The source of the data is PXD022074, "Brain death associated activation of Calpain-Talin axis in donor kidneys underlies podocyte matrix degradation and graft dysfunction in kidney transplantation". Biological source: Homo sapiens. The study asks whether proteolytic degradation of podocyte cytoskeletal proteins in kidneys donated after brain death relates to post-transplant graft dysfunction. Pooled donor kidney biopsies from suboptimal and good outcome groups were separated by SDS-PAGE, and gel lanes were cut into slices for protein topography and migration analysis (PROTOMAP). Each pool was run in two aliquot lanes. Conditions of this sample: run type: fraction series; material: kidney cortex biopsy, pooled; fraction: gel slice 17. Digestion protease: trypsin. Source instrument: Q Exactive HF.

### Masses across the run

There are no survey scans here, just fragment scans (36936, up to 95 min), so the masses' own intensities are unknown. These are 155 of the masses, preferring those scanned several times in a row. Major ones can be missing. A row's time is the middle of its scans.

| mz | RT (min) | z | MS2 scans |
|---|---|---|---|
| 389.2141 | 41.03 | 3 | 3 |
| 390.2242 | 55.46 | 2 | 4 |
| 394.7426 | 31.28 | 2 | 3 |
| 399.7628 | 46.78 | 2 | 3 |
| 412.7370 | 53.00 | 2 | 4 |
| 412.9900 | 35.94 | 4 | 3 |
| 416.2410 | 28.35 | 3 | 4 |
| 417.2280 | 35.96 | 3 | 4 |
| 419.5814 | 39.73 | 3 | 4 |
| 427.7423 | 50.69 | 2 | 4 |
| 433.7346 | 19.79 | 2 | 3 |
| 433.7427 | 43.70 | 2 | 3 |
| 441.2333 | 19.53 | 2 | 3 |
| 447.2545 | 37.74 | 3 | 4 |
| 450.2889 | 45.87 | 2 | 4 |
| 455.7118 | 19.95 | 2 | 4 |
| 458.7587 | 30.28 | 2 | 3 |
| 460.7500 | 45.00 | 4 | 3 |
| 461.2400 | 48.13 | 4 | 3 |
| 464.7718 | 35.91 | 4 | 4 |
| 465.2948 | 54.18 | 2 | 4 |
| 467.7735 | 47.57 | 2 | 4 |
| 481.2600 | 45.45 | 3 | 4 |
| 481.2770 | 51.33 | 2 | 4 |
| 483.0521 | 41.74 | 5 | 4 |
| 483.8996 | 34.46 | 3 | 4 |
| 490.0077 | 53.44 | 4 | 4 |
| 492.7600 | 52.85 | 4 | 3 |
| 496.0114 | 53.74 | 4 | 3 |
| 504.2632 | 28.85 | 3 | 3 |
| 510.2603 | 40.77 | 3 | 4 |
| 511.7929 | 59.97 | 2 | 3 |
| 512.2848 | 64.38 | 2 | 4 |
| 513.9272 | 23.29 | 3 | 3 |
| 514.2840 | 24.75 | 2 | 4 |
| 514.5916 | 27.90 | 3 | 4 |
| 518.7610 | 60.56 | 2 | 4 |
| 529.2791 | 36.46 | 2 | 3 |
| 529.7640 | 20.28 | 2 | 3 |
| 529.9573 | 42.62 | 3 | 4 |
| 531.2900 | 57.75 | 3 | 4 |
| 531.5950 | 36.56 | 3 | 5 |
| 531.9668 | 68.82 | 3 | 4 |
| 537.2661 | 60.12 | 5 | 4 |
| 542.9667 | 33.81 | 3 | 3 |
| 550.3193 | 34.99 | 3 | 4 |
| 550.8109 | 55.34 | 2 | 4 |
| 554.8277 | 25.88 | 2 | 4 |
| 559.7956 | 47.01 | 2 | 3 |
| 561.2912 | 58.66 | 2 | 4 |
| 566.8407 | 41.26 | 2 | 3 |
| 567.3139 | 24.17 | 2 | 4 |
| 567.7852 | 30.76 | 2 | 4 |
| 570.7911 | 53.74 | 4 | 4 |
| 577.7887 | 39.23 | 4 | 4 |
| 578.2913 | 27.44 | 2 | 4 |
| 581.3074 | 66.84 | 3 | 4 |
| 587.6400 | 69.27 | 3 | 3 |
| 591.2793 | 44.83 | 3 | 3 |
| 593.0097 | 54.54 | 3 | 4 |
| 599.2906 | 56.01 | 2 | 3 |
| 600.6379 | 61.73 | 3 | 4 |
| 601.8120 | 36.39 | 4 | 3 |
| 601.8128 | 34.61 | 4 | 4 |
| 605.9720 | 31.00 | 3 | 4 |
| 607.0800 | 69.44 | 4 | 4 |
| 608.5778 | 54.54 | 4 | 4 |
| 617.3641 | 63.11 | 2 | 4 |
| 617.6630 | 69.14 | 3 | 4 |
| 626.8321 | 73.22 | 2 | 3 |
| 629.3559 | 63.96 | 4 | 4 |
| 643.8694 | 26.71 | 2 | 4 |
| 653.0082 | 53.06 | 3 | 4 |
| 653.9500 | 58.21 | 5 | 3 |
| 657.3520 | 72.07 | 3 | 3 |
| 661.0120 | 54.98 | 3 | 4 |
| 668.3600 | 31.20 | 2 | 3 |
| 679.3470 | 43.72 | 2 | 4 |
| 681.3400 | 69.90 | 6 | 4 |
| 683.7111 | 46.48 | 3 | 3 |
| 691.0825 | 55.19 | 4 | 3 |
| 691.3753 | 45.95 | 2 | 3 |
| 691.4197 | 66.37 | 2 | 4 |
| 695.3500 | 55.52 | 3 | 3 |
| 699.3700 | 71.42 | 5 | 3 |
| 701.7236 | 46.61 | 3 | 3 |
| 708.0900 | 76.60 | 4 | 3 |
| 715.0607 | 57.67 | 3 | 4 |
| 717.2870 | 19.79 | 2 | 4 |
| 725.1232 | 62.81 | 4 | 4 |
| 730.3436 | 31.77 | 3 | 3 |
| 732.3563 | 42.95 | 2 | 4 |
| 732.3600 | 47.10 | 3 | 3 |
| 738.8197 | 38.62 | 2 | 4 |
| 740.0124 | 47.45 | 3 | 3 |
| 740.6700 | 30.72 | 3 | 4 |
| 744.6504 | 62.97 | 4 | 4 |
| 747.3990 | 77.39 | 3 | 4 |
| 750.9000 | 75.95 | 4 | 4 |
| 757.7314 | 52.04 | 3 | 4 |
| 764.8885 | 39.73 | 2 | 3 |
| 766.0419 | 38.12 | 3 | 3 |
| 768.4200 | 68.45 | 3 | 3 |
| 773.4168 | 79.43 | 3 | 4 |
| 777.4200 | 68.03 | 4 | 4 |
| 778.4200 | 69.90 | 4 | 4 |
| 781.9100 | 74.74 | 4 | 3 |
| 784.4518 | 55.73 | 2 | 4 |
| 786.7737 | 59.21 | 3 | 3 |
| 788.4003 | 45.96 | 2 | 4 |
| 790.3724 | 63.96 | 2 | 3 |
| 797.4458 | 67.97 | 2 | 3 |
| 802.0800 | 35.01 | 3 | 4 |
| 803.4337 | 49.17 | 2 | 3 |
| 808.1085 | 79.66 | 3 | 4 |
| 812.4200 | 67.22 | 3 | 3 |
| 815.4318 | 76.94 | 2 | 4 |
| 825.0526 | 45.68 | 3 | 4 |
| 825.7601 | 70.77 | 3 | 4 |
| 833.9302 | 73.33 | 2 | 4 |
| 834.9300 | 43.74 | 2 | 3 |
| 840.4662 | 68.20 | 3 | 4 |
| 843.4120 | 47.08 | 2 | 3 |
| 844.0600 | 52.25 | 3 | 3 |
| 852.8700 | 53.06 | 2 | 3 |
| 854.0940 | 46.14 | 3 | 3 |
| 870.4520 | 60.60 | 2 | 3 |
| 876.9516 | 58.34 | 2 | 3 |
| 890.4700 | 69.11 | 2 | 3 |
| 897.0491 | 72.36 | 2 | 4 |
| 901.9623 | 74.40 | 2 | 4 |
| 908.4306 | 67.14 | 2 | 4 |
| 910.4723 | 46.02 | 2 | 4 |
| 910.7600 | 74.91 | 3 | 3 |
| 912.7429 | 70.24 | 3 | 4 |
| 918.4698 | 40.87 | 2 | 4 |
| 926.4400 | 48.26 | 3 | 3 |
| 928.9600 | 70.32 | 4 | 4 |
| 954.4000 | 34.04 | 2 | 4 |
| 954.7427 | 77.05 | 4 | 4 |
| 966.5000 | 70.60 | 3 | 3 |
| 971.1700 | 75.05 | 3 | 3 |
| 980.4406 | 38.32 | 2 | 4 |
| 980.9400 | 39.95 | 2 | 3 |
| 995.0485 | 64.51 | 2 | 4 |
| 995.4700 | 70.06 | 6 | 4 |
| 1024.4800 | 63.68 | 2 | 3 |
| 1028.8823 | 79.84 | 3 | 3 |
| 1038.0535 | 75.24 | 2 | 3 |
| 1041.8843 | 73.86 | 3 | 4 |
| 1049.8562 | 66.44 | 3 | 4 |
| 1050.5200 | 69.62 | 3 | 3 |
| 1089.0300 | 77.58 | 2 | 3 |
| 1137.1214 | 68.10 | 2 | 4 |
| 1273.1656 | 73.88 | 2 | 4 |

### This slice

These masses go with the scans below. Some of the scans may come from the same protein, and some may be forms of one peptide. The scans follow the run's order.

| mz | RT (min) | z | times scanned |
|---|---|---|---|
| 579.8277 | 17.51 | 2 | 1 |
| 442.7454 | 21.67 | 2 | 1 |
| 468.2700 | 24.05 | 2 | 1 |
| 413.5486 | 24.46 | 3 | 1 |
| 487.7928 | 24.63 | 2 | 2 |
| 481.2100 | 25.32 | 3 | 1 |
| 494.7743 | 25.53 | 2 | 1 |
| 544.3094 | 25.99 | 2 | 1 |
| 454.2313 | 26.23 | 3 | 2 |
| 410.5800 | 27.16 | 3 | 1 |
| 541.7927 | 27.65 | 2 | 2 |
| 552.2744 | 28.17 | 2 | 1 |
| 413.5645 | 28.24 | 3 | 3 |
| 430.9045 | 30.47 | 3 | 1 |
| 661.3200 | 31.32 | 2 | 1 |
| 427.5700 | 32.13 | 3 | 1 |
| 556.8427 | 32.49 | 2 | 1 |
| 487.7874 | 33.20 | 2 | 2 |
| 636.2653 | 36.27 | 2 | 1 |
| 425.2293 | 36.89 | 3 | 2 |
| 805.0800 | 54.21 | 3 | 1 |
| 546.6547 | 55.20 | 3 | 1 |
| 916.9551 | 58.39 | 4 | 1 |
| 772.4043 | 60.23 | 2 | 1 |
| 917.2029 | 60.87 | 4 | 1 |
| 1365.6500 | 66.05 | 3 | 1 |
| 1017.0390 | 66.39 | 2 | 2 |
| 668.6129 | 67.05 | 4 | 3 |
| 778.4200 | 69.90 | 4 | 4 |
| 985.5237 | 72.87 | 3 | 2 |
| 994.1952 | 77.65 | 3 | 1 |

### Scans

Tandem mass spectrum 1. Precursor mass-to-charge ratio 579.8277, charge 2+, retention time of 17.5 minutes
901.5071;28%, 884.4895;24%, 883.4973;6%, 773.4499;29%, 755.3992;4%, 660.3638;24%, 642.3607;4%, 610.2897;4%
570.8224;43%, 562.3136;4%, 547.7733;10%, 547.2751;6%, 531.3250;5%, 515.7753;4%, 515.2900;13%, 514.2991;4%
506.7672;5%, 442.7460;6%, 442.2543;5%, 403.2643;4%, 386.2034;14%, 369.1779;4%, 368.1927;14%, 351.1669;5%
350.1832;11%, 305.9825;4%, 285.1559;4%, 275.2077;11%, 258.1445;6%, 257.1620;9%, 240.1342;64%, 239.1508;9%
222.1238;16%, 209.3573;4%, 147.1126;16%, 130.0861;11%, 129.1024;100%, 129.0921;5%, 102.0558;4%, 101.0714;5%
Best candidate: EKQIEQQKK
How sure: very high, 99%
Annotated peaks: 147.1126 -> y1+, 275.2077 -> y2+, 403.2643 -> y3+, 531.3250 -> y4+, 660.3638 -> y5+, 773.4499 -> y6+, 901.5071 -> y7+, 258.1445 -> b2+, 386.2034 -> b3+, 506.7672 -> b8++, 129.1024 -> y1-H2O+, 130.0861 -> y1-NH3+, 514.2991 -> y4-NH3+, 642.3607 -> y5-H2O+, 883.4973 -> y7-H2O+, 884.4895 -> y7-NH3+, 442.2543 -> y7-H2O++, 442.7460 -> y7-NH3++, 240.1342 -> b2-H2O+, 368.1927 -> b3-H2O+, 369.1779 -> b3-NH3+, 102.0558 -> a1+, 570.8224 -> p-H2O++, 257.1620 -> internal KQ, 101.0714 -> imm. Q

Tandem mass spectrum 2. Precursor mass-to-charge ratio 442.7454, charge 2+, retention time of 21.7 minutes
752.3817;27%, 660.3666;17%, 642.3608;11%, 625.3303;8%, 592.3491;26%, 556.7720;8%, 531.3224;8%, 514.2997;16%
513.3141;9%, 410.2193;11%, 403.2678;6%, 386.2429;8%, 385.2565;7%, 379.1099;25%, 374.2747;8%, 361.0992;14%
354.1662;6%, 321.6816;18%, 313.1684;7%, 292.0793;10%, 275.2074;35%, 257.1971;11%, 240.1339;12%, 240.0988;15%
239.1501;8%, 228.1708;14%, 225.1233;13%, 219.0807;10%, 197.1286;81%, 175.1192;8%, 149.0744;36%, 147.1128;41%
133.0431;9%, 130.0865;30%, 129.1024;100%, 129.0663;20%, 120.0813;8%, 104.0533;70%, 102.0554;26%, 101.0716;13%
Relative to scan 1, this peptide measures about 274.16 Da lighter. Recurring here: that scan's y1+, y2+, y3+, y4+ and y5+.
Best candidate: (-17.03)-QIEQQKK
How sure: very high, 99%
Annotated peaks: 147.1128 -> y1+, 275.2074 -> y2+, 403.2678 -> y3+, 531.3224 -> y4+, 660.3666 -> y5+, 225.1233 -> b2+, 354.1662 -> b3+, 129.1024 -> y1-H2O+, 130.0865 -> y1-NH3+, 257.1971 -> y2-H2O+, 385.2565 -> y3-H2O+, 386.2429 -> y3-NH3+, 513.3141 -> y4-H2O+, 514.2997 -> y4-NH3+, 642.3608 -> y5-H2O+, 321.6816 -> y5-H2O++, 197.1286 -> a2+, 101.0716 -> imm. Q, 102.0554 -> imm. E

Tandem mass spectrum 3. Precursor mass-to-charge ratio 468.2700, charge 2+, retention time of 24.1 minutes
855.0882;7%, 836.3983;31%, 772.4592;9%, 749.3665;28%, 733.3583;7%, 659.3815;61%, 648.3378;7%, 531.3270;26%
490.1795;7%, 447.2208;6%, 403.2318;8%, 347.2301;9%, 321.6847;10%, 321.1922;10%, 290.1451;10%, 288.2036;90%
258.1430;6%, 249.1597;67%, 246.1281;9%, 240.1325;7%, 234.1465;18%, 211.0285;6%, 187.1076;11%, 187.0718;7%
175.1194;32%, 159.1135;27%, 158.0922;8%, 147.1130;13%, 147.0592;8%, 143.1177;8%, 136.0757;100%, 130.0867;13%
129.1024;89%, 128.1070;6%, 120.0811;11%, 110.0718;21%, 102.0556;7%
Best candidate: YIQKDLR
How sure: very high, 99%
Annotated peaks: 175.1194 -> y1+, 288.2036 -> y2+, 403.2318 -> y3+, 531.3270 -> y4+, 659.3815 -> y5+, 648.3378 -> b5+, 158.0922 -> y1-NH3+, 321.1922 -> y5-H2O++, 321.6847 -> y5-NH3++, 249.1597 -> a2+, 136.0757 -> imm. Y

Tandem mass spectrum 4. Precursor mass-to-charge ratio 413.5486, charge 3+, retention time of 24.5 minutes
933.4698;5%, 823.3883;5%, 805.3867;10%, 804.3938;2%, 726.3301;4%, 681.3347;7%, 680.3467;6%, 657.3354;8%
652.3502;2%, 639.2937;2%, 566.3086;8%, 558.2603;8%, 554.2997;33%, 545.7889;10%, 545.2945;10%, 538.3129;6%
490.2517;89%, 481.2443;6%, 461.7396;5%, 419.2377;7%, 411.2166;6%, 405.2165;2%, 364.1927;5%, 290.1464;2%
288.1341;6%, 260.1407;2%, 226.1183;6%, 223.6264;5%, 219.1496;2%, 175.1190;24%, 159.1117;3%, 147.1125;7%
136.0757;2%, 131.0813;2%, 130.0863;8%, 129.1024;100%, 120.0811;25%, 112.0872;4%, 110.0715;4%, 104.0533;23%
Best candidate: MKGTFVERDR
How sure: very high, 99%
Annotated peaks: 175.1190 -> y1+, 290.1464 -> y2+, 223.6264 -> y3++, 411.2166 -> y6++, 461.7396 -> y7++, 490.2517 -> y8++, 554.2997 -> y9++, 260.1407 -> b2+, 558.2603 -> y4-NH3+, 657.3354 -> y5-NH3+, 804.3938 -> y6-NH3+, 481.2443 -> y8-H2O++, 545.2945 -> y9-H2O++, 545.7889 -> y9-NH3++, 405.2165 -> internal GTFV, 104.0533 -> imm. M, 112.0872 -> imm. R-NH3, 120.0811 -> imm. F

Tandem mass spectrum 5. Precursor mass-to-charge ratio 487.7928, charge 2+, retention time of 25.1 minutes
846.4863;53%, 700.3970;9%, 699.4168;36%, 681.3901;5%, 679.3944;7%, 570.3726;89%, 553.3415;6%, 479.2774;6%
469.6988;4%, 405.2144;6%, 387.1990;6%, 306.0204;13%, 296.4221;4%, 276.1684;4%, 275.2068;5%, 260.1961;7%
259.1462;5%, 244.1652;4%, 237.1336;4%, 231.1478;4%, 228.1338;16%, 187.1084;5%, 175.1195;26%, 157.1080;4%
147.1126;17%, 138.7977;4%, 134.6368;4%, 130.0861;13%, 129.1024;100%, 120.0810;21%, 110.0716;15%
Best candidate: KFEPGKLR
How sure: very high, 99%
Annotated peaks: 175.1195 -> y1+, 570.3726 -> y5+, 699.4168 -> y6+, 846.4863 -> y7+, 276.1684 -> b2+, 405.2144 -> b3+, 157.1080 -> y1-H2O+, 553.3415 -> y5-NH3+, 259.1462 -> b2-NH3+, 479.2774 -> p-NH3++, 120.0810 -> imm. F

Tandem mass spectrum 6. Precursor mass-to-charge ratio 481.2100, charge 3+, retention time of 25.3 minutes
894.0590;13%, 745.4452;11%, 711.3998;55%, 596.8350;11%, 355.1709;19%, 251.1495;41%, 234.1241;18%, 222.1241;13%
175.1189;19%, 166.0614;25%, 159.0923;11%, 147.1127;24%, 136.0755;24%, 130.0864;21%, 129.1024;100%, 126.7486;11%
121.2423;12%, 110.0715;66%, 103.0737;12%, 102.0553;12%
Best candidate: no peptide assigned

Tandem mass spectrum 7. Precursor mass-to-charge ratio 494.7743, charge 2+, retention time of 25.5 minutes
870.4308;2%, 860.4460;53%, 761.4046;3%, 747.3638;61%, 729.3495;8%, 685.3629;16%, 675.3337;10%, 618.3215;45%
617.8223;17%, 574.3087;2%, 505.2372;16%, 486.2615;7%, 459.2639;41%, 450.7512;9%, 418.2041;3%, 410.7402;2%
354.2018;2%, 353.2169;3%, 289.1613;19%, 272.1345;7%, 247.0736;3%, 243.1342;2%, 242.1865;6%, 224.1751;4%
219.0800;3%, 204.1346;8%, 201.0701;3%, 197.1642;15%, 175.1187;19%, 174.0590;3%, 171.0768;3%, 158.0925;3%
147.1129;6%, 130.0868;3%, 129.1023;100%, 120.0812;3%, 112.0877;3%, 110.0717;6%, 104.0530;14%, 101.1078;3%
Best candidate: KLELSENR
How sure: very high, 99%
Annotated peaks: 175.1187 -> y1+, 289.1613 -> y2+, 418.2041 -> y3+, 505.2372 -> y4+, 618.3215 -> y5+, 747.3638 -> y6+, 860.4460 -> y7+, 242.1865 -> b2+, 158.0925 -> y1-NH3+, 272.1345 -> y2-NH3+, 729.3495 -> y6-H2O+, 224.1751 -> b2-H2O+, 353.2169 -> b3-H2O+, 354.2018 -> b3-NH3+, 101.1078 -> a1+, 486.2615 -> p-NH3++, 243.1342 -> internal LE, 112.0877 -> imm. R-NH3

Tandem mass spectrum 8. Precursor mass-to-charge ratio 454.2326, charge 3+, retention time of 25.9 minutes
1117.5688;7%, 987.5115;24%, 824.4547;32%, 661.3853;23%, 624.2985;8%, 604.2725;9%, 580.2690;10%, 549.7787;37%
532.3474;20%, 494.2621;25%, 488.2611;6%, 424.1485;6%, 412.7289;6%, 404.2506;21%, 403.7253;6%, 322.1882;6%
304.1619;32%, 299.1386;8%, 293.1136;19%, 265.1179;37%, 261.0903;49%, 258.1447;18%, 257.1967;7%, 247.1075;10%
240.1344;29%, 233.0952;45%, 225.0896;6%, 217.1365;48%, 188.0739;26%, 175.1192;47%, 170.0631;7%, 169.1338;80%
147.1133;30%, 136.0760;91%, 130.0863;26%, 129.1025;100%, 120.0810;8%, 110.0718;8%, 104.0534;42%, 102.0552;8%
Best candidate: IMEYYEKKEK
How sure: very high, 99%
Annotated peaks: 147.1133 -> y1+, 404.2506 -> y3+, 532.3474 -> y4+, 661.3853 -> y5+, 824.4547 -> y6+, 412.7289 -> y6++, 987.5115 -> y7+, 494.2621 -> y7++, 624.2985 -> y9++, 129.1025 -> y1-H2O+, 130.0863 -> y1-NH3+, 258.1447 -> y2-H2O+, 322.1882 -> y5-H2O++, 403.7253 -> y6-H2O++, 549.7787 -> y8-H2O++, 217.1365 -> a2+, 233.0952 -> internal ME-CO, 257.1967 -> internal KK, 261.0903 -> internal ME, 265.1179 -> internal EY-CO, 293.1136 -> internal EY, 102.0552 -> imm. E, 104.0534 -> imm. M, 136.0760 -> imm. Y

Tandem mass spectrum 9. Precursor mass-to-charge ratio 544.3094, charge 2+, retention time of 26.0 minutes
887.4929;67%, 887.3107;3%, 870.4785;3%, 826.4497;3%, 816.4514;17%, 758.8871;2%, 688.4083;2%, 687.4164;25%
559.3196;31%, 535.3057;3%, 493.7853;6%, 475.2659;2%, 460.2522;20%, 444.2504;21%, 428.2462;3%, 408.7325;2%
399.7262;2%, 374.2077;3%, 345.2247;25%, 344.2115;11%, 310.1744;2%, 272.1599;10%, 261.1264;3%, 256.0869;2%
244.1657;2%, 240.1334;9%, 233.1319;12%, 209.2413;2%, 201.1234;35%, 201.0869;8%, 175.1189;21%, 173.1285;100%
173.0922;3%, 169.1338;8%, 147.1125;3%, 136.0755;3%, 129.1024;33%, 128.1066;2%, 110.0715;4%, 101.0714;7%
Best candidate: TVAEKVDAVR
How sure: very high, 99%
Annotated peaks: 175.1189 -> y1+, 345.2247 -> y3+, 460.2522 -> y4+, 559.3196 -> y5+, 687.4164 -> y6+, 344.2115 -> y6++, 816.4514 -> y7+, 408.7325 -> y7++, 887.4929 -> y8+, 444.2504 -> y8++, 493.7853 -> y9++, 201.1234 -> b2+, 272.1599 -> b3+, 399.7262 -> y7-H2O++, 173.1285 -> a2+, 244.1657 -> a3+, 535.3057 -> p-H2O++, 173.0922 -> internal AE-CO, 201.0869 -> internal AE

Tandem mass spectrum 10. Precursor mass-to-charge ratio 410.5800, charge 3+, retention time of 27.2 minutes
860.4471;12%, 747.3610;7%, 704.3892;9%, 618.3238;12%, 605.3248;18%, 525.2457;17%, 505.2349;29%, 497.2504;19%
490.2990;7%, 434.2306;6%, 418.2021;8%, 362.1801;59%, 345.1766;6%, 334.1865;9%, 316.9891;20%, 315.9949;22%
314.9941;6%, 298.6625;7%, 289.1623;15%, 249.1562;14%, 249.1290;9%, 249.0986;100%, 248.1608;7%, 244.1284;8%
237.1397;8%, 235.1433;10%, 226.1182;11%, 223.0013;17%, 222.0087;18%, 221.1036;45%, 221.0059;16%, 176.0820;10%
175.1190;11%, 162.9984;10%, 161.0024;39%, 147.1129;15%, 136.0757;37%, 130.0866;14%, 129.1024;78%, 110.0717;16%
Relative to scan 7, this peptide measures about 241.18 Da heavier. The peaks in common include that scan's y1+, y2+, y3+, y4+, y5+, y6+ and y7+.
Best candidate: LKKLELSENR
How sure: high, 90%
Annotated peaks: 175.1190 -> y1+, 289.1623 -> y2+, 418.2021 -> y3+, 505.2349 -> y4+, 618.3238 -> y5+, 747.3610 -> y6+, 860.4471 -> y7+

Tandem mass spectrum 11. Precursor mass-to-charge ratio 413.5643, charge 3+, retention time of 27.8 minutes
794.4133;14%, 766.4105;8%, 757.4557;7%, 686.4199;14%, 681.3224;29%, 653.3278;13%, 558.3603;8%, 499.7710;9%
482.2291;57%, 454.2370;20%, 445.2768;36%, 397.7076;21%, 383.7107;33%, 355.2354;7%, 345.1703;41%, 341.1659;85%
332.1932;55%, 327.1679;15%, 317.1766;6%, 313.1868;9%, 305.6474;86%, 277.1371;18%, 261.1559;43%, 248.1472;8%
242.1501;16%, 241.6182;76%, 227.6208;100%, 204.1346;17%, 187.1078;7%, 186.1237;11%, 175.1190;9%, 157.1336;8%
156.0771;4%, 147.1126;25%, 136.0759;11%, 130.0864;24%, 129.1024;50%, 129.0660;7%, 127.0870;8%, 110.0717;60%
Best candidate: RMGHAGAIIAGGK
How sure: very high, 99%
Annotated peaks: 147.1126 -> y1+, 204.1346 -> y2+, 261.1559 -> y3+, 332.1932 -> y4+, 445.2768 -> y5+, 558.3603 -> y6+, 686.4199 -> y8+, 757.4557 -> y9+, 345.1703 -> b3+, 482.2291 -> b4+, 241.6182 -> b4++, 277.1371 -> b5++, 305.6474 -> b6++, 681.3224 -> b7+, 341.1659 -> b7++, 794.4133 -> b8+, 397.7076 -> b8++, 129.1024 -> y1-H2O+, 130.0864 -> y1-NH3+, 186.1237 -> y2-H2O+, 187.1078 -> y2-NH3+, 317.1766 -> a3+, 454.2370 -> a4+, 653.3278 -> a7+, 766.4105 -> a8+, 129.0660 -> internal AG, 242.1501 -> internal GAI, 313.1868 -> internal AGAI, 355.2354 -> internal GAII, 110.0717 -> imm. H

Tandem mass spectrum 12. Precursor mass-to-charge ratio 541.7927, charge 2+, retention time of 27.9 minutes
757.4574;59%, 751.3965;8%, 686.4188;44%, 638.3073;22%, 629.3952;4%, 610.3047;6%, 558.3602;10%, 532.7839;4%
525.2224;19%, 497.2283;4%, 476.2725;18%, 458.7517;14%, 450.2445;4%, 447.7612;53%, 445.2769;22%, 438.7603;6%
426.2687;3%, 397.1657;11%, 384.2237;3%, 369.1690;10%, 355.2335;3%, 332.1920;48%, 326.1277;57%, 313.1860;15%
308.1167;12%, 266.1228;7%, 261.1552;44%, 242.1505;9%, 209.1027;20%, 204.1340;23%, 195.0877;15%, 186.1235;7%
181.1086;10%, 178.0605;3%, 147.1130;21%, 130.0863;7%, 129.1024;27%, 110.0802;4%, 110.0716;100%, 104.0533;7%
Compared with scan 11, the neutral mass is about 156.10 Da lighter. Recurring here: scan 11's y1+, y2+, y3+, y4+, y5+, y6+, y8+ and y9+. Shifted by that mass: that scan's b4+ to 326.1277 (b3+ here), b7+ to 525.2224 (b6+ here), b8+ to 638.3073 (b7+ here).
Best candidate: MGHAGAIIAGGK
How sure: very high, 99%
Annotated peaks: 147.1130 -> y1+, 204.1340 -> y2+, 261.1552 -> y3+, 332.1920 -> y4+, 445.2769 -> y5+, 558.3602 -> y6+, 629.3952 -> y7+, 686.4188 -> y8+, 757.4574 -> y9+, 447.7612 -> y10++, 476.2725 -> y11++, 326.1277 -> b3+, 397.1657 -> b4+, 525.2224 -> b6+, 638.3073 -> b7+, 751.3965 -> b8+, 129.1024 -> y1-H2O+, 130.0863 -> y1-NH3+, 186.1235 -> y2-H2O+, 308.1167 -> b3-H2O+, 369.1690 -> a4+, 497.2283 -> a6+, 532.7839 -> p-H2O++, 181.1086 -> internal HA-CO, 195.0877 -> internal GH, 209.1027 -> internal HA, 242.1505 -> internal GAI, 266.1228 -> internal GHA, 313.1860 -> internal AGAI, 355.2335 -> internal GAII, 104.0533 -> imm. M, 110.0716 -> imm. H

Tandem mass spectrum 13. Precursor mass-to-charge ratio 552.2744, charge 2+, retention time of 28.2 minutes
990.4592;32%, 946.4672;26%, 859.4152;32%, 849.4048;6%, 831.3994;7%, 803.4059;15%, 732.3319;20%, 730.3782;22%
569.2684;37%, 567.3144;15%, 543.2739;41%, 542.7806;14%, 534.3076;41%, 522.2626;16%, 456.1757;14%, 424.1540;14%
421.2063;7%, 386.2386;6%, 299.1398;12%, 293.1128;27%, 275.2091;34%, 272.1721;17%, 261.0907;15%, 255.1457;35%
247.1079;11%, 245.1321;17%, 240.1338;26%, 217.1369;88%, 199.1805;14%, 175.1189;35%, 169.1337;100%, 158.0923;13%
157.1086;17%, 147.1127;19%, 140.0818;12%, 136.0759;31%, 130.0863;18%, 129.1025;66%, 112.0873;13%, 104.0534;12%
Relative to scan 8, the neutral mass is about 257.14 Da lighter. Shared peaks include scan 8's y1+. Moved by the same mass: scan 8's y4+ to 275.2091 (y2+ here), y6+ to 567.3144 (y4+ here), y7+ to 730.3782 (y5+ here).
Best candidate: IMEYYEKK
How sure: very high, 99%
Annotated peaks: 147.1127 -> y1+, 275.2091 -> y2+, 567.3144 -> y4+, 730.3782 -> y5+, 859.4152 -> y6+, 990.4592 -> y7+, 245.1321 -> b2+, 129.1025 -> y1-H2O+, 130.0863 -> y1-NH3+, 386.2386 -> y3-H2O+, 421.2063 -> y6-H2O++, 217.1369 -> a2+, 543.2739 -> p-H2O++, 424.1540 -> internal MEY, 456.1757 -> internal EYY, 104.0534 -> imm. M, 136.0759 -> imm. Y

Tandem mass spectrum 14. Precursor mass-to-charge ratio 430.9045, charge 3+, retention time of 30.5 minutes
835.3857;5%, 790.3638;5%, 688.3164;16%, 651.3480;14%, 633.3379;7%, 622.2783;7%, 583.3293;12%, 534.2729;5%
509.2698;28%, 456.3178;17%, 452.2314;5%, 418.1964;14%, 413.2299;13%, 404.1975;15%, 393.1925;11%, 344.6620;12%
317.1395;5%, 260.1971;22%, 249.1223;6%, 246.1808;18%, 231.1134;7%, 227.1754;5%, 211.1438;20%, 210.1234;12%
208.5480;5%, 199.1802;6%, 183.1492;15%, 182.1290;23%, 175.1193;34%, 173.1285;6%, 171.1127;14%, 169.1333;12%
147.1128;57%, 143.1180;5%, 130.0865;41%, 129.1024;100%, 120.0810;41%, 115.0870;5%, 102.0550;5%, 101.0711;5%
Best candidate: C(+57.02)RKQDFPLVK
How sure: very high, 99%
Annotated peaks: 147.1128 -> y1+, 246.1808 -> y2+, 456.3178 -> y4+, 317.1395 -> b2+, 688.3164 -> b5+, 344.6620 -> b5++, 835.3857 -> b6+, 418.1964 -> b6++, 129.1024 -> y1-H2O+, 130.0865 -> y1-NH3+, 101.0711 -> imm. Q, 120.0810 -> imm. F

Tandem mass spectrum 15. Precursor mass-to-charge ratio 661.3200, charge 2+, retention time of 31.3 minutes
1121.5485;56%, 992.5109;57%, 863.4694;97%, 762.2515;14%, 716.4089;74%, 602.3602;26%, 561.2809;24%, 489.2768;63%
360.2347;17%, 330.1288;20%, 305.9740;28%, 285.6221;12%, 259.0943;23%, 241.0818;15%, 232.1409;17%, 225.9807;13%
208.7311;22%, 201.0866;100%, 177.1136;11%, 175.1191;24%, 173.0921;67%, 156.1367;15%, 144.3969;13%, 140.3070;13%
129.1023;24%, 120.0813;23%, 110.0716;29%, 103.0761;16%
Best candidate: AEEEFNIEKGR
How sure: very high, 99%
Annotated peaks: 175.1191 -> y1+, 232.1409 -> y2+, 360.2347 -> y3+, 489.2768 -> y4+, 602.3602 -> y5+, 716.4089 -> y6+, 863.4694 -> y7+, 992.5109 -> y8+, 1121.5485 -> y9+, 561.2809 -> y9++, 201.0866 -> b2+, 330.1288 -> b3+, 173.0921 -> a2+, 241.0818 -> internal EE-H2O, 259.0943 -> internal EE, 120.0813 -> imm. F

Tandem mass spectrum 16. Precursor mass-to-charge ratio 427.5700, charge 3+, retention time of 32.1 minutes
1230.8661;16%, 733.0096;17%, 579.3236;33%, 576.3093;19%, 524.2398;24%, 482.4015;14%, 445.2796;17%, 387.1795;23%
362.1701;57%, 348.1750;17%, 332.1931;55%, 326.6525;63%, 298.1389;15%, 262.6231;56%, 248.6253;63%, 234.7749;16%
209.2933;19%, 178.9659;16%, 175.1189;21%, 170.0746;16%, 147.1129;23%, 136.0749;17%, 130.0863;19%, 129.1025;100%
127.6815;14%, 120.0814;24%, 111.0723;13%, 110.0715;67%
Against scan 11, the neutral mass is about 42.02 Da heavier. Recurring here: that scan's y1+, y4+ and y5+. Shifted by that mass, divided by the ion's charge: that scan's b3+ to 387.1795, b4+ to 524.2398, b4++ to 262.6231, b5++ to 298.1389, b6++ to 326.6525.
Best candidate: (+26.02)-RM(+15.99)GHAGAIIAGGK
How sure: high, 85%
Annotated peaks: 147.1129 -> y1+, 332.1931 -> y4+, 445.2796 -> y5+, 387.1795 -> b3+, 524.2398 -> b4+, 262.6231 -> b4++, 298.1389 -> b5++, 326.6525 -> b6++, 362.1701 -> b7++, 129.1025 -> y1-H2O+, 130.0863 -> y1-NH3+, 110.0715 -> imm. H

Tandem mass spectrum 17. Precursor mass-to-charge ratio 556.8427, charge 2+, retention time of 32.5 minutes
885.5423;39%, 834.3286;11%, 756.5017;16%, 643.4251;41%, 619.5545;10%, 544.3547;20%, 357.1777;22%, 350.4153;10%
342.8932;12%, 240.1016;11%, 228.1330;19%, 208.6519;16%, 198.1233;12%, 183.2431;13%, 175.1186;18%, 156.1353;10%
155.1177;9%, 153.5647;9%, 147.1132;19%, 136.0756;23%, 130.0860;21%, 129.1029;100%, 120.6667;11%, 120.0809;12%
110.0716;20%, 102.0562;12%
Best candidate: VQEIVGALRK
How sure: very high, 99%
Annotated peaks: 147.1132 -> y1+, 544.3547 -> y5+, 643.4251 -> y6+, 756.5017 -> y7+, 885.5423 -> y8+, 228.1330 -> b2+, 357.1777 -> b3+, 129.1029 -> y1-H2O+, 130.0860 -> y1-NH3+, 102.0562 -> imm. E

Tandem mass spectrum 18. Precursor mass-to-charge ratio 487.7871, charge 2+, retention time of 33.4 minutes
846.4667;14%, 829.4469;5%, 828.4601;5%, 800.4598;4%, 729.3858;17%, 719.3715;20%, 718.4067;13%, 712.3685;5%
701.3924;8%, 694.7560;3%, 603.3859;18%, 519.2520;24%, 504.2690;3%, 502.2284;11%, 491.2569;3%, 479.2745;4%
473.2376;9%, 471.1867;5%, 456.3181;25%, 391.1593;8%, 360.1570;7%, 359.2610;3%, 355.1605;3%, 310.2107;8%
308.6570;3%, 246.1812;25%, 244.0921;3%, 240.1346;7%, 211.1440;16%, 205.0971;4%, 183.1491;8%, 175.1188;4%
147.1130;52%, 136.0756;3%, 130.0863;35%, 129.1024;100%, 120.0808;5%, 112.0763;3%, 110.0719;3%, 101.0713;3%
Against scan 14, this peptide measures about 316.13 Da lighter. The peaks in common include scan 14's y1+, y2+ and y4+. Shifted by that mass: scan 14's b6+ to 519.2520 (b4+ here).
Best candidate: KQDFPLVK
How sure: very high, 99%
Annotated peaks: 147.1130 -> y1+, 246.1812 -> y2+, 359.2610 -> y3+, 456.3181 -> y4+, 603.3859 -> y5+, 718.4067 -> y6+, 846.4667 -> y7+, 519.2520 -> b4+, 308.6570 -> b5++, 729.3858 -> b6+, 828.4601 -> b7+, 129.1024 -> y1-H2O+, 130.0863 -> y1-NH3+, 701.3924 -> y6-NH3+, 829.4469 -> y7-NH3+, 240.1346 -> b2-NH3+, 355.1605 -> b3-NH3+, 502.2284 -> b4-NH3+, 712.3685 -> b6-NH3+, 491.2569 -> a4+, 800.4598 -> a7+, 479.2745 -> p-NH3++, 183.1491 -> internal PL-CO, 211.1440 -> internal PL, 244.0921 -> internal QD, 310.2107 -> internal PLV, 360.1570 -> internal DFP, 391.1593 -> internal QDF, 473.2376 -> internal DFPL, 101.0713 -> imm. Q, 120.0808 -> imm. F

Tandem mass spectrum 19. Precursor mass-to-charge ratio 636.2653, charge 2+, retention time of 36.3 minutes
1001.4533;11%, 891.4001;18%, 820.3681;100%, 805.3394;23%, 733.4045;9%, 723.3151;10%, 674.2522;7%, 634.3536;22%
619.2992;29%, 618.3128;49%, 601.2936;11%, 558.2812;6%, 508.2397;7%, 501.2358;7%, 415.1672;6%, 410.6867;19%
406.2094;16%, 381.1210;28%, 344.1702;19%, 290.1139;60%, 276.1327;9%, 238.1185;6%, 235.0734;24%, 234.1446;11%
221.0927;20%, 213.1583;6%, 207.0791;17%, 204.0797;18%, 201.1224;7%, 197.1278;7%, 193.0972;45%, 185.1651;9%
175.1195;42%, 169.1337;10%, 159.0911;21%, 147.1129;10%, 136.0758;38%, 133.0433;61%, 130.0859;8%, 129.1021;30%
Best candidate: GYC(+57.02)APGMEC(+57.02)VK
How sure: very high, 99%
Annotated peaks: 147.1129 -> y1+, 406.2094 -> y3+, 723.3151 -> y6+, 820.3681 -> y7+, 410.6867 -> y7++, 891.4001 -> y8+, 221.0927 -> b2+, 381.1210 -> b3+, 129.1021 -> y1-H2O+, 130.0859 -> y1-NH3+, 193.0972 -> a2+, 133.0433 -> imm. C(cam), 136.0758 -> imm. Y

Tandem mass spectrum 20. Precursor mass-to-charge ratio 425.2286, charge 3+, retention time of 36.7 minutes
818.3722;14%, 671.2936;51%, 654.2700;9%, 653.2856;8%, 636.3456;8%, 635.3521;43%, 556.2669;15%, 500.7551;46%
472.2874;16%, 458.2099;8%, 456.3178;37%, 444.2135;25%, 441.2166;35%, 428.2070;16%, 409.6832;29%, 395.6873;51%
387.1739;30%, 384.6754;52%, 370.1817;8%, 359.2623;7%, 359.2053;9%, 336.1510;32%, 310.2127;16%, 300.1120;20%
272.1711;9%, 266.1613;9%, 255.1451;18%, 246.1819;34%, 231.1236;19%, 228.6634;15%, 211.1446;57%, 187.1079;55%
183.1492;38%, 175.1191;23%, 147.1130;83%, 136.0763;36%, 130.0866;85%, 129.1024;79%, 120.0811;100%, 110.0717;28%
Against scan 14, the neutral mass is about 17.03 Da lighter. Recurring here: scan 14's y1+, y2+ and y4+. Shifted by that mass, divided by the ion's charge: scan 14's b2+ to 300.1120, b5+ to 671.2936, b5++ to 336.1510, b6+ to 818.3722, b6++ to 409.6832.
Best candidate: C(+39.99)RKQDFPLVK
How sure: moderate, 75%
Annotated peaks: 147.1130 -> y1+, 246.1819 -> y2+, 359.2623 -> y3+, 456.3178 -> y4+, 228.6634 -> y4++, 300.1120 -> b2+, 428.2070 -> b3+, 556.2669 -> b4+, 671.2936 -> b5+, 336.1510 -> b5++, 818.3722 -> b6+, 409.6832 -> b6++, 458.2099 -> b7++, 129.1024 -> y1-H2O+, 130.0866 -> y1-NH3+, 653.2856 -> b5-H2O+, 654.2700 -> b5-NH3+, 183.1492 -> internal PL-CO, 211.1446 -> internal PL, 310.2127 -> internal PLV, 120.0811 -> imm. F

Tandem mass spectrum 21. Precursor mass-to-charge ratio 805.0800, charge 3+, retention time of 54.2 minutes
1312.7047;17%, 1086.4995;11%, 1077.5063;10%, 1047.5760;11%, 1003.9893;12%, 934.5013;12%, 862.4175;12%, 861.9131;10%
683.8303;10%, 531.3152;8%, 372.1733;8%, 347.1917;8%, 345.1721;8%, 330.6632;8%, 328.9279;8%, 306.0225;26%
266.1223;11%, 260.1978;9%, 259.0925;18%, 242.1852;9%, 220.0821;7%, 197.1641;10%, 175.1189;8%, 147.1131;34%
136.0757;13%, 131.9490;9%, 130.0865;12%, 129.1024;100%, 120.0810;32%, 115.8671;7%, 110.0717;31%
Best candidate: KINESTQNWHQLENIGNFIK
How sure: high, 90%
Annotated peaks: 147.1131 -> y1+, 260.1978 -> y2+, 934.5013 -> y8+, 1047.5760 -> y9+, 1312.7047 -> y11+, 242.1852 -> b2+, 683.8303 -> b11++, 861.9131 -> b14++, 1003.9893 -> b17++, 129.1024 -> y1-H2O+, 130.0865 -> y1-NH3+, 110.0717 -> imm. H, 120.0810 -> imm. F, 862.4175 -> b14++ 13C

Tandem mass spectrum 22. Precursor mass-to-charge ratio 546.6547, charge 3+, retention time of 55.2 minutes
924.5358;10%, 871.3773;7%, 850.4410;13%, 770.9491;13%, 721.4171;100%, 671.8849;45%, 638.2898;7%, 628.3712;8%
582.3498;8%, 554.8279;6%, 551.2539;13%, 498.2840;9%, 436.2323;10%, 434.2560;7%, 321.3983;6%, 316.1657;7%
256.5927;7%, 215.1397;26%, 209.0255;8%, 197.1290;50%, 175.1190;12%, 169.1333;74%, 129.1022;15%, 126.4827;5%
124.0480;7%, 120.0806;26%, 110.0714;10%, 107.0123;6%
Best candidate: PVVSFIAGLTAPPGRR
How sure: very high, 99%
Annotated peaks: 175.1190 -> y1+, 582.3498 -> y5+, 434.2560 -> y8++, 924.5358 -> y9+, 498.2840 -> y10++, 554.8279 -> y11++, 628.3712 -> y12++, 671.8849 -> y13++, 721.4171 -> y14++, 770.9491 -> y15++, 197.1290 -> b2+, 169.1333 -> a2+, 215.1397 -> internal LT, 120.0806 -> imm. F

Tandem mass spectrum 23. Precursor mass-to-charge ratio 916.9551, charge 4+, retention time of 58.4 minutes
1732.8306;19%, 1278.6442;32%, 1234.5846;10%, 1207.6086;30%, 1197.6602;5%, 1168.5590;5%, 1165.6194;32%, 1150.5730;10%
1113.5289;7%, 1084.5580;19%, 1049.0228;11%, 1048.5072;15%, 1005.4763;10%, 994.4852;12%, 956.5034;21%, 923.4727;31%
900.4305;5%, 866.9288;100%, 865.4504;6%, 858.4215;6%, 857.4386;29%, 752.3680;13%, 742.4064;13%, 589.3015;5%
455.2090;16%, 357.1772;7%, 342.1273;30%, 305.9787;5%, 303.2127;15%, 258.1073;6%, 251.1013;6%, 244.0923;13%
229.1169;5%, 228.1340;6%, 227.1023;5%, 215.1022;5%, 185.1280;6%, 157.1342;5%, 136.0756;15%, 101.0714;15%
Best candidate: IATKNDVDVQIDQESYLPEDIAGGVEIYNGDRK
How sure: very high, 99%
Annotated peaks: 303.2127 -> y2+, 589.3015 -> y5+, 752.3680 -> y6+, 865.4504 -> y7+, 994.4852 -> y8+, 1150.5730 -> y10+, 1207.6086 -> y11+, 1278.6442 -> y12+, 1732.8306 -> y16+, 866.9288 -> y16++, 923.4727 -> y17++, 1048.5072 -> y19++, 1234.5846 -> y22++, 185.1280 -> b2+, 742.4064 -> b7+, 857.4386 -> b8+, 956.5034 -> b9+, 1084.5580 -> b10+, 1197.6602 -> b11+, 858.4215 -> y16-NH3++, 1168.5590 -> y21-NH3++, 157.1342 -> a2+, 215.1022 -> internal DV, 227.1023 -> internal PE, 228.1340 -> internal VQ, 229.1169 -> internal ID, 244.0923 -> internal DQ, 251.1013 -> internal SY, 258.1073 -> internal QE, 342.1273 -> internal PED, 357.1772 -> internal QID, 455.2090 -> internal LPED, 101.0714 -> imm. Q, 136.0756 -> imm. Y

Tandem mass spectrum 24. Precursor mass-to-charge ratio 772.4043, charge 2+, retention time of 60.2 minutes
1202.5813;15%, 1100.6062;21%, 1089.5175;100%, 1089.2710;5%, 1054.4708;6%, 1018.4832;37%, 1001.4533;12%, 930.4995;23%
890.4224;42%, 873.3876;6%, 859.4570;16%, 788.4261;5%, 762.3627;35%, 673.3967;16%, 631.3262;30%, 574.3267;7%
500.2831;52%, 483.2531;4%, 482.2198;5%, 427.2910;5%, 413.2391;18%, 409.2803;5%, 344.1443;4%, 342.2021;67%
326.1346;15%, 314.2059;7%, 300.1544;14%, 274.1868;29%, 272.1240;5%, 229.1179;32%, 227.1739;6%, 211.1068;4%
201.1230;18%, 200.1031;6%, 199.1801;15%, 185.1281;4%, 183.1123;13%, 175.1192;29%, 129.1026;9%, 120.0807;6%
Best candidate: LDLIAQQMMPEVR
How sure: very high, 99%
Annotated peaks: 175.1192 -> y1+, 274.1868 -> y2+, 500.2831 -> y4+, 631.3262 -> y5+, 762.3627 -> y6+, 890.4224 -> y7+, 1018.4832 -> y8+, 1089.5175 -> y9+, 229.1179 -> b2+, 342.2021 -> b3+, 483.2531 -> y4-NH3+, 873.3876 -> y7-NH3+, 1001.4533 -> y8-NH3+, 211.1068 -> b2-H2O+, 201.1230 -> a2+, 314.2059 -> a3+, 185.1281 -> internal IA, 199.1801 -> internal LI-CO, 200.1031 -> internal AQ, 227.1739 -> internal LI, 413.2391 -> internal DLIA

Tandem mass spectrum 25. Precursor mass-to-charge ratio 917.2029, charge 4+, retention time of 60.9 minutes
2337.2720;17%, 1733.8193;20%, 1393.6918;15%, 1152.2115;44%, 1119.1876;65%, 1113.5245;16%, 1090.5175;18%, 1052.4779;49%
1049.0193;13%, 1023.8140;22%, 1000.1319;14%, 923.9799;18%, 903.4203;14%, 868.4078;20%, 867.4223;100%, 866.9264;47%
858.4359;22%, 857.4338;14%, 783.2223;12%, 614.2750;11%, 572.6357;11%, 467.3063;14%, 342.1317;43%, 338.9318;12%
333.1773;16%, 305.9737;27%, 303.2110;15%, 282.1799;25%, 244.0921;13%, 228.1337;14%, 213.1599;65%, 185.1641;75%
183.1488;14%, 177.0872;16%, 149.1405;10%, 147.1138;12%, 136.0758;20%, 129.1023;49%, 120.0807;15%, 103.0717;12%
Best candidate: IATKNDVDVQIDQESYLPEDIAGGVEIYN(+0.98)GDRK
How sure: low, 45%
Annotated peaks: 147.1138 -> y1+, 303.2110 -> y2+, 1733.8193 -> y16+, 867.4223 -> y16++, 923.9799 -> y17++, 1049.0193 -> y19++, 1113.5245 -> y20++, 857.4338 -> b8+, 129.1023 -> y1-H2O+, 342.1317 -> internal PED, 136.0758 -> imm. Y

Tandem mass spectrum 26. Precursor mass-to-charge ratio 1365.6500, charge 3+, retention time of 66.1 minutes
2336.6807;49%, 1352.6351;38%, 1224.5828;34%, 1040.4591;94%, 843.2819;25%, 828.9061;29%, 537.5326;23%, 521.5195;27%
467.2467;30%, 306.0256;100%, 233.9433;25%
Best candidate: ALEMSLAETKPQVPSC(+57.02)QEEEDLALAQALSASEAEYQR via the M+2 peak
How sure: low, 45%
Lower-ranked matches: ALEMSLAETKPQ(+0.98)VPSC(+57.02)QEEEDLALAQALSASEAEYQR via the M+1 peak (very low, 5%); ALEMSLAETKPQVPSC(+57.02)Q(+0.98)EEEDLALAQALSASEAEYQR via the M+1 peak (very low, 5%)
Annotated peaks (top candidate): 1040.4591 -> y9+, 1224.5828 -> y11+, 1352.6351 -> y12+

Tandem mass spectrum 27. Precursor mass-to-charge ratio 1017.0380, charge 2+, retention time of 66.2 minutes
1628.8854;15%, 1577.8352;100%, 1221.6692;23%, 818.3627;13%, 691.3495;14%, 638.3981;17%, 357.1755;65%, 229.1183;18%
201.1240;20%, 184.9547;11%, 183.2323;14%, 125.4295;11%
Best candidate: DIQVPVC(+57.02)PLC(+57.02)NVPVPVAR
How sure: high, 90%
Annotated peaks: 638.3981 -> y6+, 1221.6692 -> y11+, 691.3495 -> y12++, 1577.8352 -> y14+, 229.1183 -> b2+, 357.1755 -> b3+, 201.1240 -> a2+

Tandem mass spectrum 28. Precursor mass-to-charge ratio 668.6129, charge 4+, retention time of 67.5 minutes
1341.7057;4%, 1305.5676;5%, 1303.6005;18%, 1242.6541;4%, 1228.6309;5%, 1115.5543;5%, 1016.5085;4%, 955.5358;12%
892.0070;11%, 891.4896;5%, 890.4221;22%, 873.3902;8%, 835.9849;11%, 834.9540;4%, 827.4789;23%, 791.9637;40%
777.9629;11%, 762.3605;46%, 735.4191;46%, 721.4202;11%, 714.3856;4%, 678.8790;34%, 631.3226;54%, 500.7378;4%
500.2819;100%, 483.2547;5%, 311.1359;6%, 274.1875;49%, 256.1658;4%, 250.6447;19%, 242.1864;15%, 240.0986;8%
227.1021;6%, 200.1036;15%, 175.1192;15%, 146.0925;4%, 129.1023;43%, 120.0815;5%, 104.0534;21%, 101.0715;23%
Against scan 24, the neutral mass is about 1127.63 Da heavier. The peaks in common include that scan's y1+, y2+, y4+, y5+, y6+ and y7+.
Best candidate: IKVSNTLESRLDLIAQQMMPEVR
How sure: very high, 99%
Annotated peaks: 175.1192 -> y1+, 274.1875 -> y2+, 500.2819 -> y4+, 250.6447 -> y4++, 631.3226 -> y5+, 762.3605 -> y6+, 890.4221 -> y7+, 242.1864 -> b2+, 678.8790 -> b12++, 735.4191 -> b13++, 791.9637 -> b14++, 827.4789 -> b15++, 955.5358 -> b17++, 483.2547 -> y4-NH3+, 873.3902 -> y7-NH3+, 500.7378 -> y8-H2O++, 200.1036 -> internal AQ, 227.1021 -> internal PE, 101.0715 -> imm. Q, 104.0534 -> imm. M

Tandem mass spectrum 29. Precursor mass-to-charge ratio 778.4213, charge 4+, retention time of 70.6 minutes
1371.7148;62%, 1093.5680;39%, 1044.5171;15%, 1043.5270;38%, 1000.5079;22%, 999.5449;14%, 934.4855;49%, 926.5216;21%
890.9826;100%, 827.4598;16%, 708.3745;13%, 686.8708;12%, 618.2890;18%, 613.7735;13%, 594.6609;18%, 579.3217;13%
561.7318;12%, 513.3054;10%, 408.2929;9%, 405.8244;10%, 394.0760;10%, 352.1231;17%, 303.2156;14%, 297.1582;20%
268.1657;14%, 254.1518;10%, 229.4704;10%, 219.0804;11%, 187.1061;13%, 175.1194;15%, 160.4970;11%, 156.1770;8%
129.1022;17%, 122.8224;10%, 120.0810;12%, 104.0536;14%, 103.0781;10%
Best candidate: ISALQSAGVVVSMSPAQLGTTIYKEFEKR
How sure: high, 90%
Annotated peaks: 175.1194 -> y1+, 303.2156 -> y2+, 579.3217 -> y4+, 708.3745 -> y5+, 999.5449 -> y7+, 1371.7148 -> y11+, 890.9826 -> y15++, 934.4855 -> y16++, 1043.5270 -> y18++, 513.3054 -> b5+, 827.4598 -> b9+, 926.5216 -> b10+, 254.1518 -> b3-H2O+, 187.1061 -> internal VS, 219.0804 -> internal SM, 104.0536 -> imm. M, 120.0810 -> imm. F

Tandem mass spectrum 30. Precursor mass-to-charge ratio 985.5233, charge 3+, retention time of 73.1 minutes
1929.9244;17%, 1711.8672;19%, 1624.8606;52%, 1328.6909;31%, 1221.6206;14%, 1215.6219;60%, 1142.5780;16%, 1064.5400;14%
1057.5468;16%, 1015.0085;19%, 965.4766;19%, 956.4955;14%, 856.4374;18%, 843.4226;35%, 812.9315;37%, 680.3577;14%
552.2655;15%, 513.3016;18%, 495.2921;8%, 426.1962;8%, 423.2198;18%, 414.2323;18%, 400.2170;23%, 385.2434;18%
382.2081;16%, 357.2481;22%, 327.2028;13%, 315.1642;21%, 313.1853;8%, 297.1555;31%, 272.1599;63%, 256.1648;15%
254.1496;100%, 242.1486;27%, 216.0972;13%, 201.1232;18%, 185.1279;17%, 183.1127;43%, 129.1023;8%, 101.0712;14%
Relative to scan 29, this peptide measures about 156.11 Da lighter. Recurring here: that scan's b5+. Shifted by that mass, divided by the ion's charge: that scan's y4+ to 423.2198 (y3+ here), y5+ to 552.2655 (y4+ here), y7+ to 843.4226 (y6+ here), y11+ to 1215.6219 (y10+ here), y15++ to 812.9315 (y14++ here).
Best candidate: ISALQSAGVVVSMSPAQLGTTIYKEFEK
How sure: very high, 99%
Annotated peaks: 423.2198 -> y3+, 552.2655 -> y4+, 680.3577 -> y5+, 843.4226 -> y6+, 956.4955 -> y7+, 1057.5468 -> y8+, 1215.6219 -> y10+, 1328.6909 -> y11+, 1624.8606 -> y14+, 812.9315 -> y14++, 1711.8672 -> y15+, 856.4374 -> y15++, 1929.9244 -> y17+, 965.4766 -> y17++, 1015.0085 -> y18++, 1064.5400 -> y19++, 1142.5780 -> y21++, 1221.6206 -> y23++, 201.1232 -> b2+, 272.1599 -> b3+, 385.2434 -> b4+, 513.3016 -> b5+, 129.1023 -> y1-H2O+, 183.1127 -> b2-H2O+, 254.1496 -> b3-H2O+, 495.2921 -> b5-H2O+, 357.2481 -> a4+, 185.1279 -> internal AL, 216.0972 -> internal QS, 242.1486 -> internal LQ, 256.1648 -> internal GVV, 297.1555 -> internal PAQ, 313.1853 -> internal ALQ, 315.1642 -> internal SAGV, 400.2170 -> internal SALQ, 101.0712 -> imm. Q

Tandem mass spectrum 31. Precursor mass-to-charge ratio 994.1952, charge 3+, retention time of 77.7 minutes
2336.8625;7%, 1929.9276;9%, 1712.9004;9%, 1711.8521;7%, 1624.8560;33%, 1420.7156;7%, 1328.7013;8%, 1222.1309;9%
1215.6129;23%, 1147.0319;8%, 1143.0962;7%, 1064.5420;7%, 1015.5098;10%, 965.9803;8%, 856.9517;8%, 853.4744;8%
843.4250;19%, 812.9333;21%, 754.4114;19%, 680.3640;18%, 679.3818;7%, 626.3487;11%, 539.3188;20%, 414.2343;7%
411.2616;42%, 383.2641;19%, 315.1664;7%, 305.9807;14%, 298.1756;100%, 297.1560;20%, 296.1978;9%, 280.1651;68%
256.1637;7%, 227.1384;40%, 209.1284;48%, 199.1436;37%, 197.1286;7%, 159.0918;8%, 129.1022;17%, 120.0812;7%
Best candidate: (+26.02)-ISALQSAGVVVSMSPAQLGTTIYKEFEK
How sure: low, 40%
Annotated peaks: 680.3640 -> y5+, 843.4250 -> y6+, 1215.6129 -> y10+, 1328.7013 -> y11+, 1624.8560 -> y14+, 812.9333 -> y14++, 1929.9276 -> y17+, 1064.5420 -> y19++, 227.1384 -> b2+, 298.1756 -> b3+, 411.2616 -> b4+, 539.3188 -> b5+, 626.3487 -> b6+, 754.4114 -> b8+, 853.4744 -> b9+, 129.1022 -> y1-H2O+, 209.1284 -> b2-H2O+, 280.1651 -> b3-H2O+, 679.3818 -> b7-H2O+, 199.1436 -> a2+, 383.2641 -> a4+, 256.1637 -> internal GVV, 297.1560 -> internal PAQ, 315.1664 -> internal SAGV, 120.0812 -> imm. F

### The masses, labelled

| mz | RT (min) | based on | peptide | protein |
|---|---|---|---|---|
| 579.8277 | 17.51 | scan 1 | EKQIEQQKK | ATP6V1E1 (or a close relative) |
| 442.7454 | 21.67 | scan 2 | (-17.03)-QIEQQKK | ATP6V1E1 (or a close relative) |
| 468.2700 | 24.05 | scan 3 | YIQKDLR | GLYR1 |
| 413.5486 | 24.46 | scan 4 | MKGTFVERDR | SNRPA |
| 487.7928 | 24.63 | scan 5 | KFEPGKLR | CNN1 |
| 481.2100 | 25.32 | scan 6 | unassigned | - |
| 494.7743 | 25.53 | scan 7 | KLELSENR | ANP32B |
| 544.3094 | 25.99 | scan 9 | TVAEKVDAVR | BRCC3 |
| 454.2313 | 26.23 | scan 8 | IMEYYEKKEK | ATP6V1E1 (or a close relative) |
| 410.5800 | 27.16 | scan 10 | LKKLELSENR | ANP32B |
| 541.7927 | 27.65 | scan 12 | MGHAGAIIAGGK | SUCLG1 |
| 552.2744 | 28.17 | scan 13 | IMEYYEKK | ATP6V1E1 (or a close relative) |
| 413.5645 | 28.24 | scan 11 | RMGHAGAIIAGGK | SUCLG1 |
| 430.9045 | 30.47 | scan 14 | C(+57.02)RKQDFPLVK | ATP6V1E1 |
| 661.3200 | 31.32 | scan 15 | AEEEFNIEKGR | ATP6V1E1 (or a close relative) |
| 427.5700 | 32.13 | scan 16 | (+26.02)-RM(+15.99)GHAGAIIAGGK | SUCLG1 |
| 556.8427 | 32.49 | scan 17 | VQEIVGALRK | NT5C3B |
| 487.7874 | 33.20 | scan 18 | KQDFPLVK | ATP6V1E1 |
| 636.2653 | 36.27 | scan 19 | GYC(+57.02)APGMEC(+57.02)VK | IGFBP7 |
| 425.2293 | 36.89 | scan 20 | C(+39.99)RKQDFPLVK (uncertain) | ATP6V1E1, if the peptide is right |
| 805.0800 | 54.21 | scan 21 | KINESTQNWHQLENIGNFIK | CNN1 |
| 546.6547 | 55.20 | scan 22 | PVVSFIAGLTAPPGRR | SUCLG1 |
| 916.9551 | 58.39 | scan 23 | IATKNDVDVQIDQESYLPEDIAGGVEIYNGDRK | ATP6V1E1 |
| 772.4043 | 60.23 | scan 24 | LDLIAQQMMPEVR | ATP6V1E1 |
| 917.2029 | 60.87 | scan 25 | IATKNDVDVQIDQESYLPEDIAGGVEIYN(+0.98)GDRK (only a guess) | ATP6V1E1, if the peptide is right |
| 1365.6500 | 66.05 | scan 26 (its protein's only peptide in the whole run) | ALEMSLAETKPQVPSC(+57.02)QEEEDLALAQALSASEAEYQR via the M+2 peak (only a guess) | ZFAND2B, if the peptide is right (rests on one peptide) |
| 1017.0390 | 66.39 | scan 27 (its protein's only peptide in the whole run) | DIQVPVC(+57.02)PLC(+57.02)NVPVPVAR | ZFAND2B (rests on one peptide) |
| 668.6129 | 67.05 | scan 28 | IKVSNTLESRLDLIAQQMMPEVR | ATP6V1E1 |
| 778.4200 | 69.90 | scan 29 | ISALQSAGVVVSMSPAQLGTTIYKEFEKR | SUCLG1 |
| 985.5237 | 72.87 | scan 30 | ISALQSAGVVVSMSPAQLGTTIYKEFEK | SUCLG1 |
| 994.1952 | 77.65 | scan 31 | (+26.02)-ISALQSAGVVVSMSPAQLGTTIYKEFEK (only a guess) | SUCLG1, if the peptide is right |

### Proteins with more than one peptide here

- Scans 1, 2, 8, 13, 14, 15, 18, 23, 24 and 28: 10 peptides of V-type proton ATPase subunit E 1 (ATP6V1E1, P36543). These scans cover residues 34-44, 53-69, 136-145 and 157-212 of its 226 residues. 5 of the peptides could also come from a close relative. Scans 20 and 25 may belong here too.
- Scans 5 and 21: 2 peptides of Calponin-1 (CNN1, P51911). These scans cover residues 74-93 and 151-158 of its 297 residues.
- Scans 7 and 10: 2 peptides of Acidic leucine-rich nuclear phosphoprotein 32 family member B (ANP32B, Q92688). These scans cover residues 66-75 of its 251 residues.
- Scans 11, 12, 16, 22, 29 and 30: 5 peptides of Succinate--CoA ligase [ADP/GDP-forming] subunit alpha, mitochondrial (SUCLG1, P53597). These scans cover residues 281-308 and 315-343 of its 346 residues. Scan 31 may belong here too.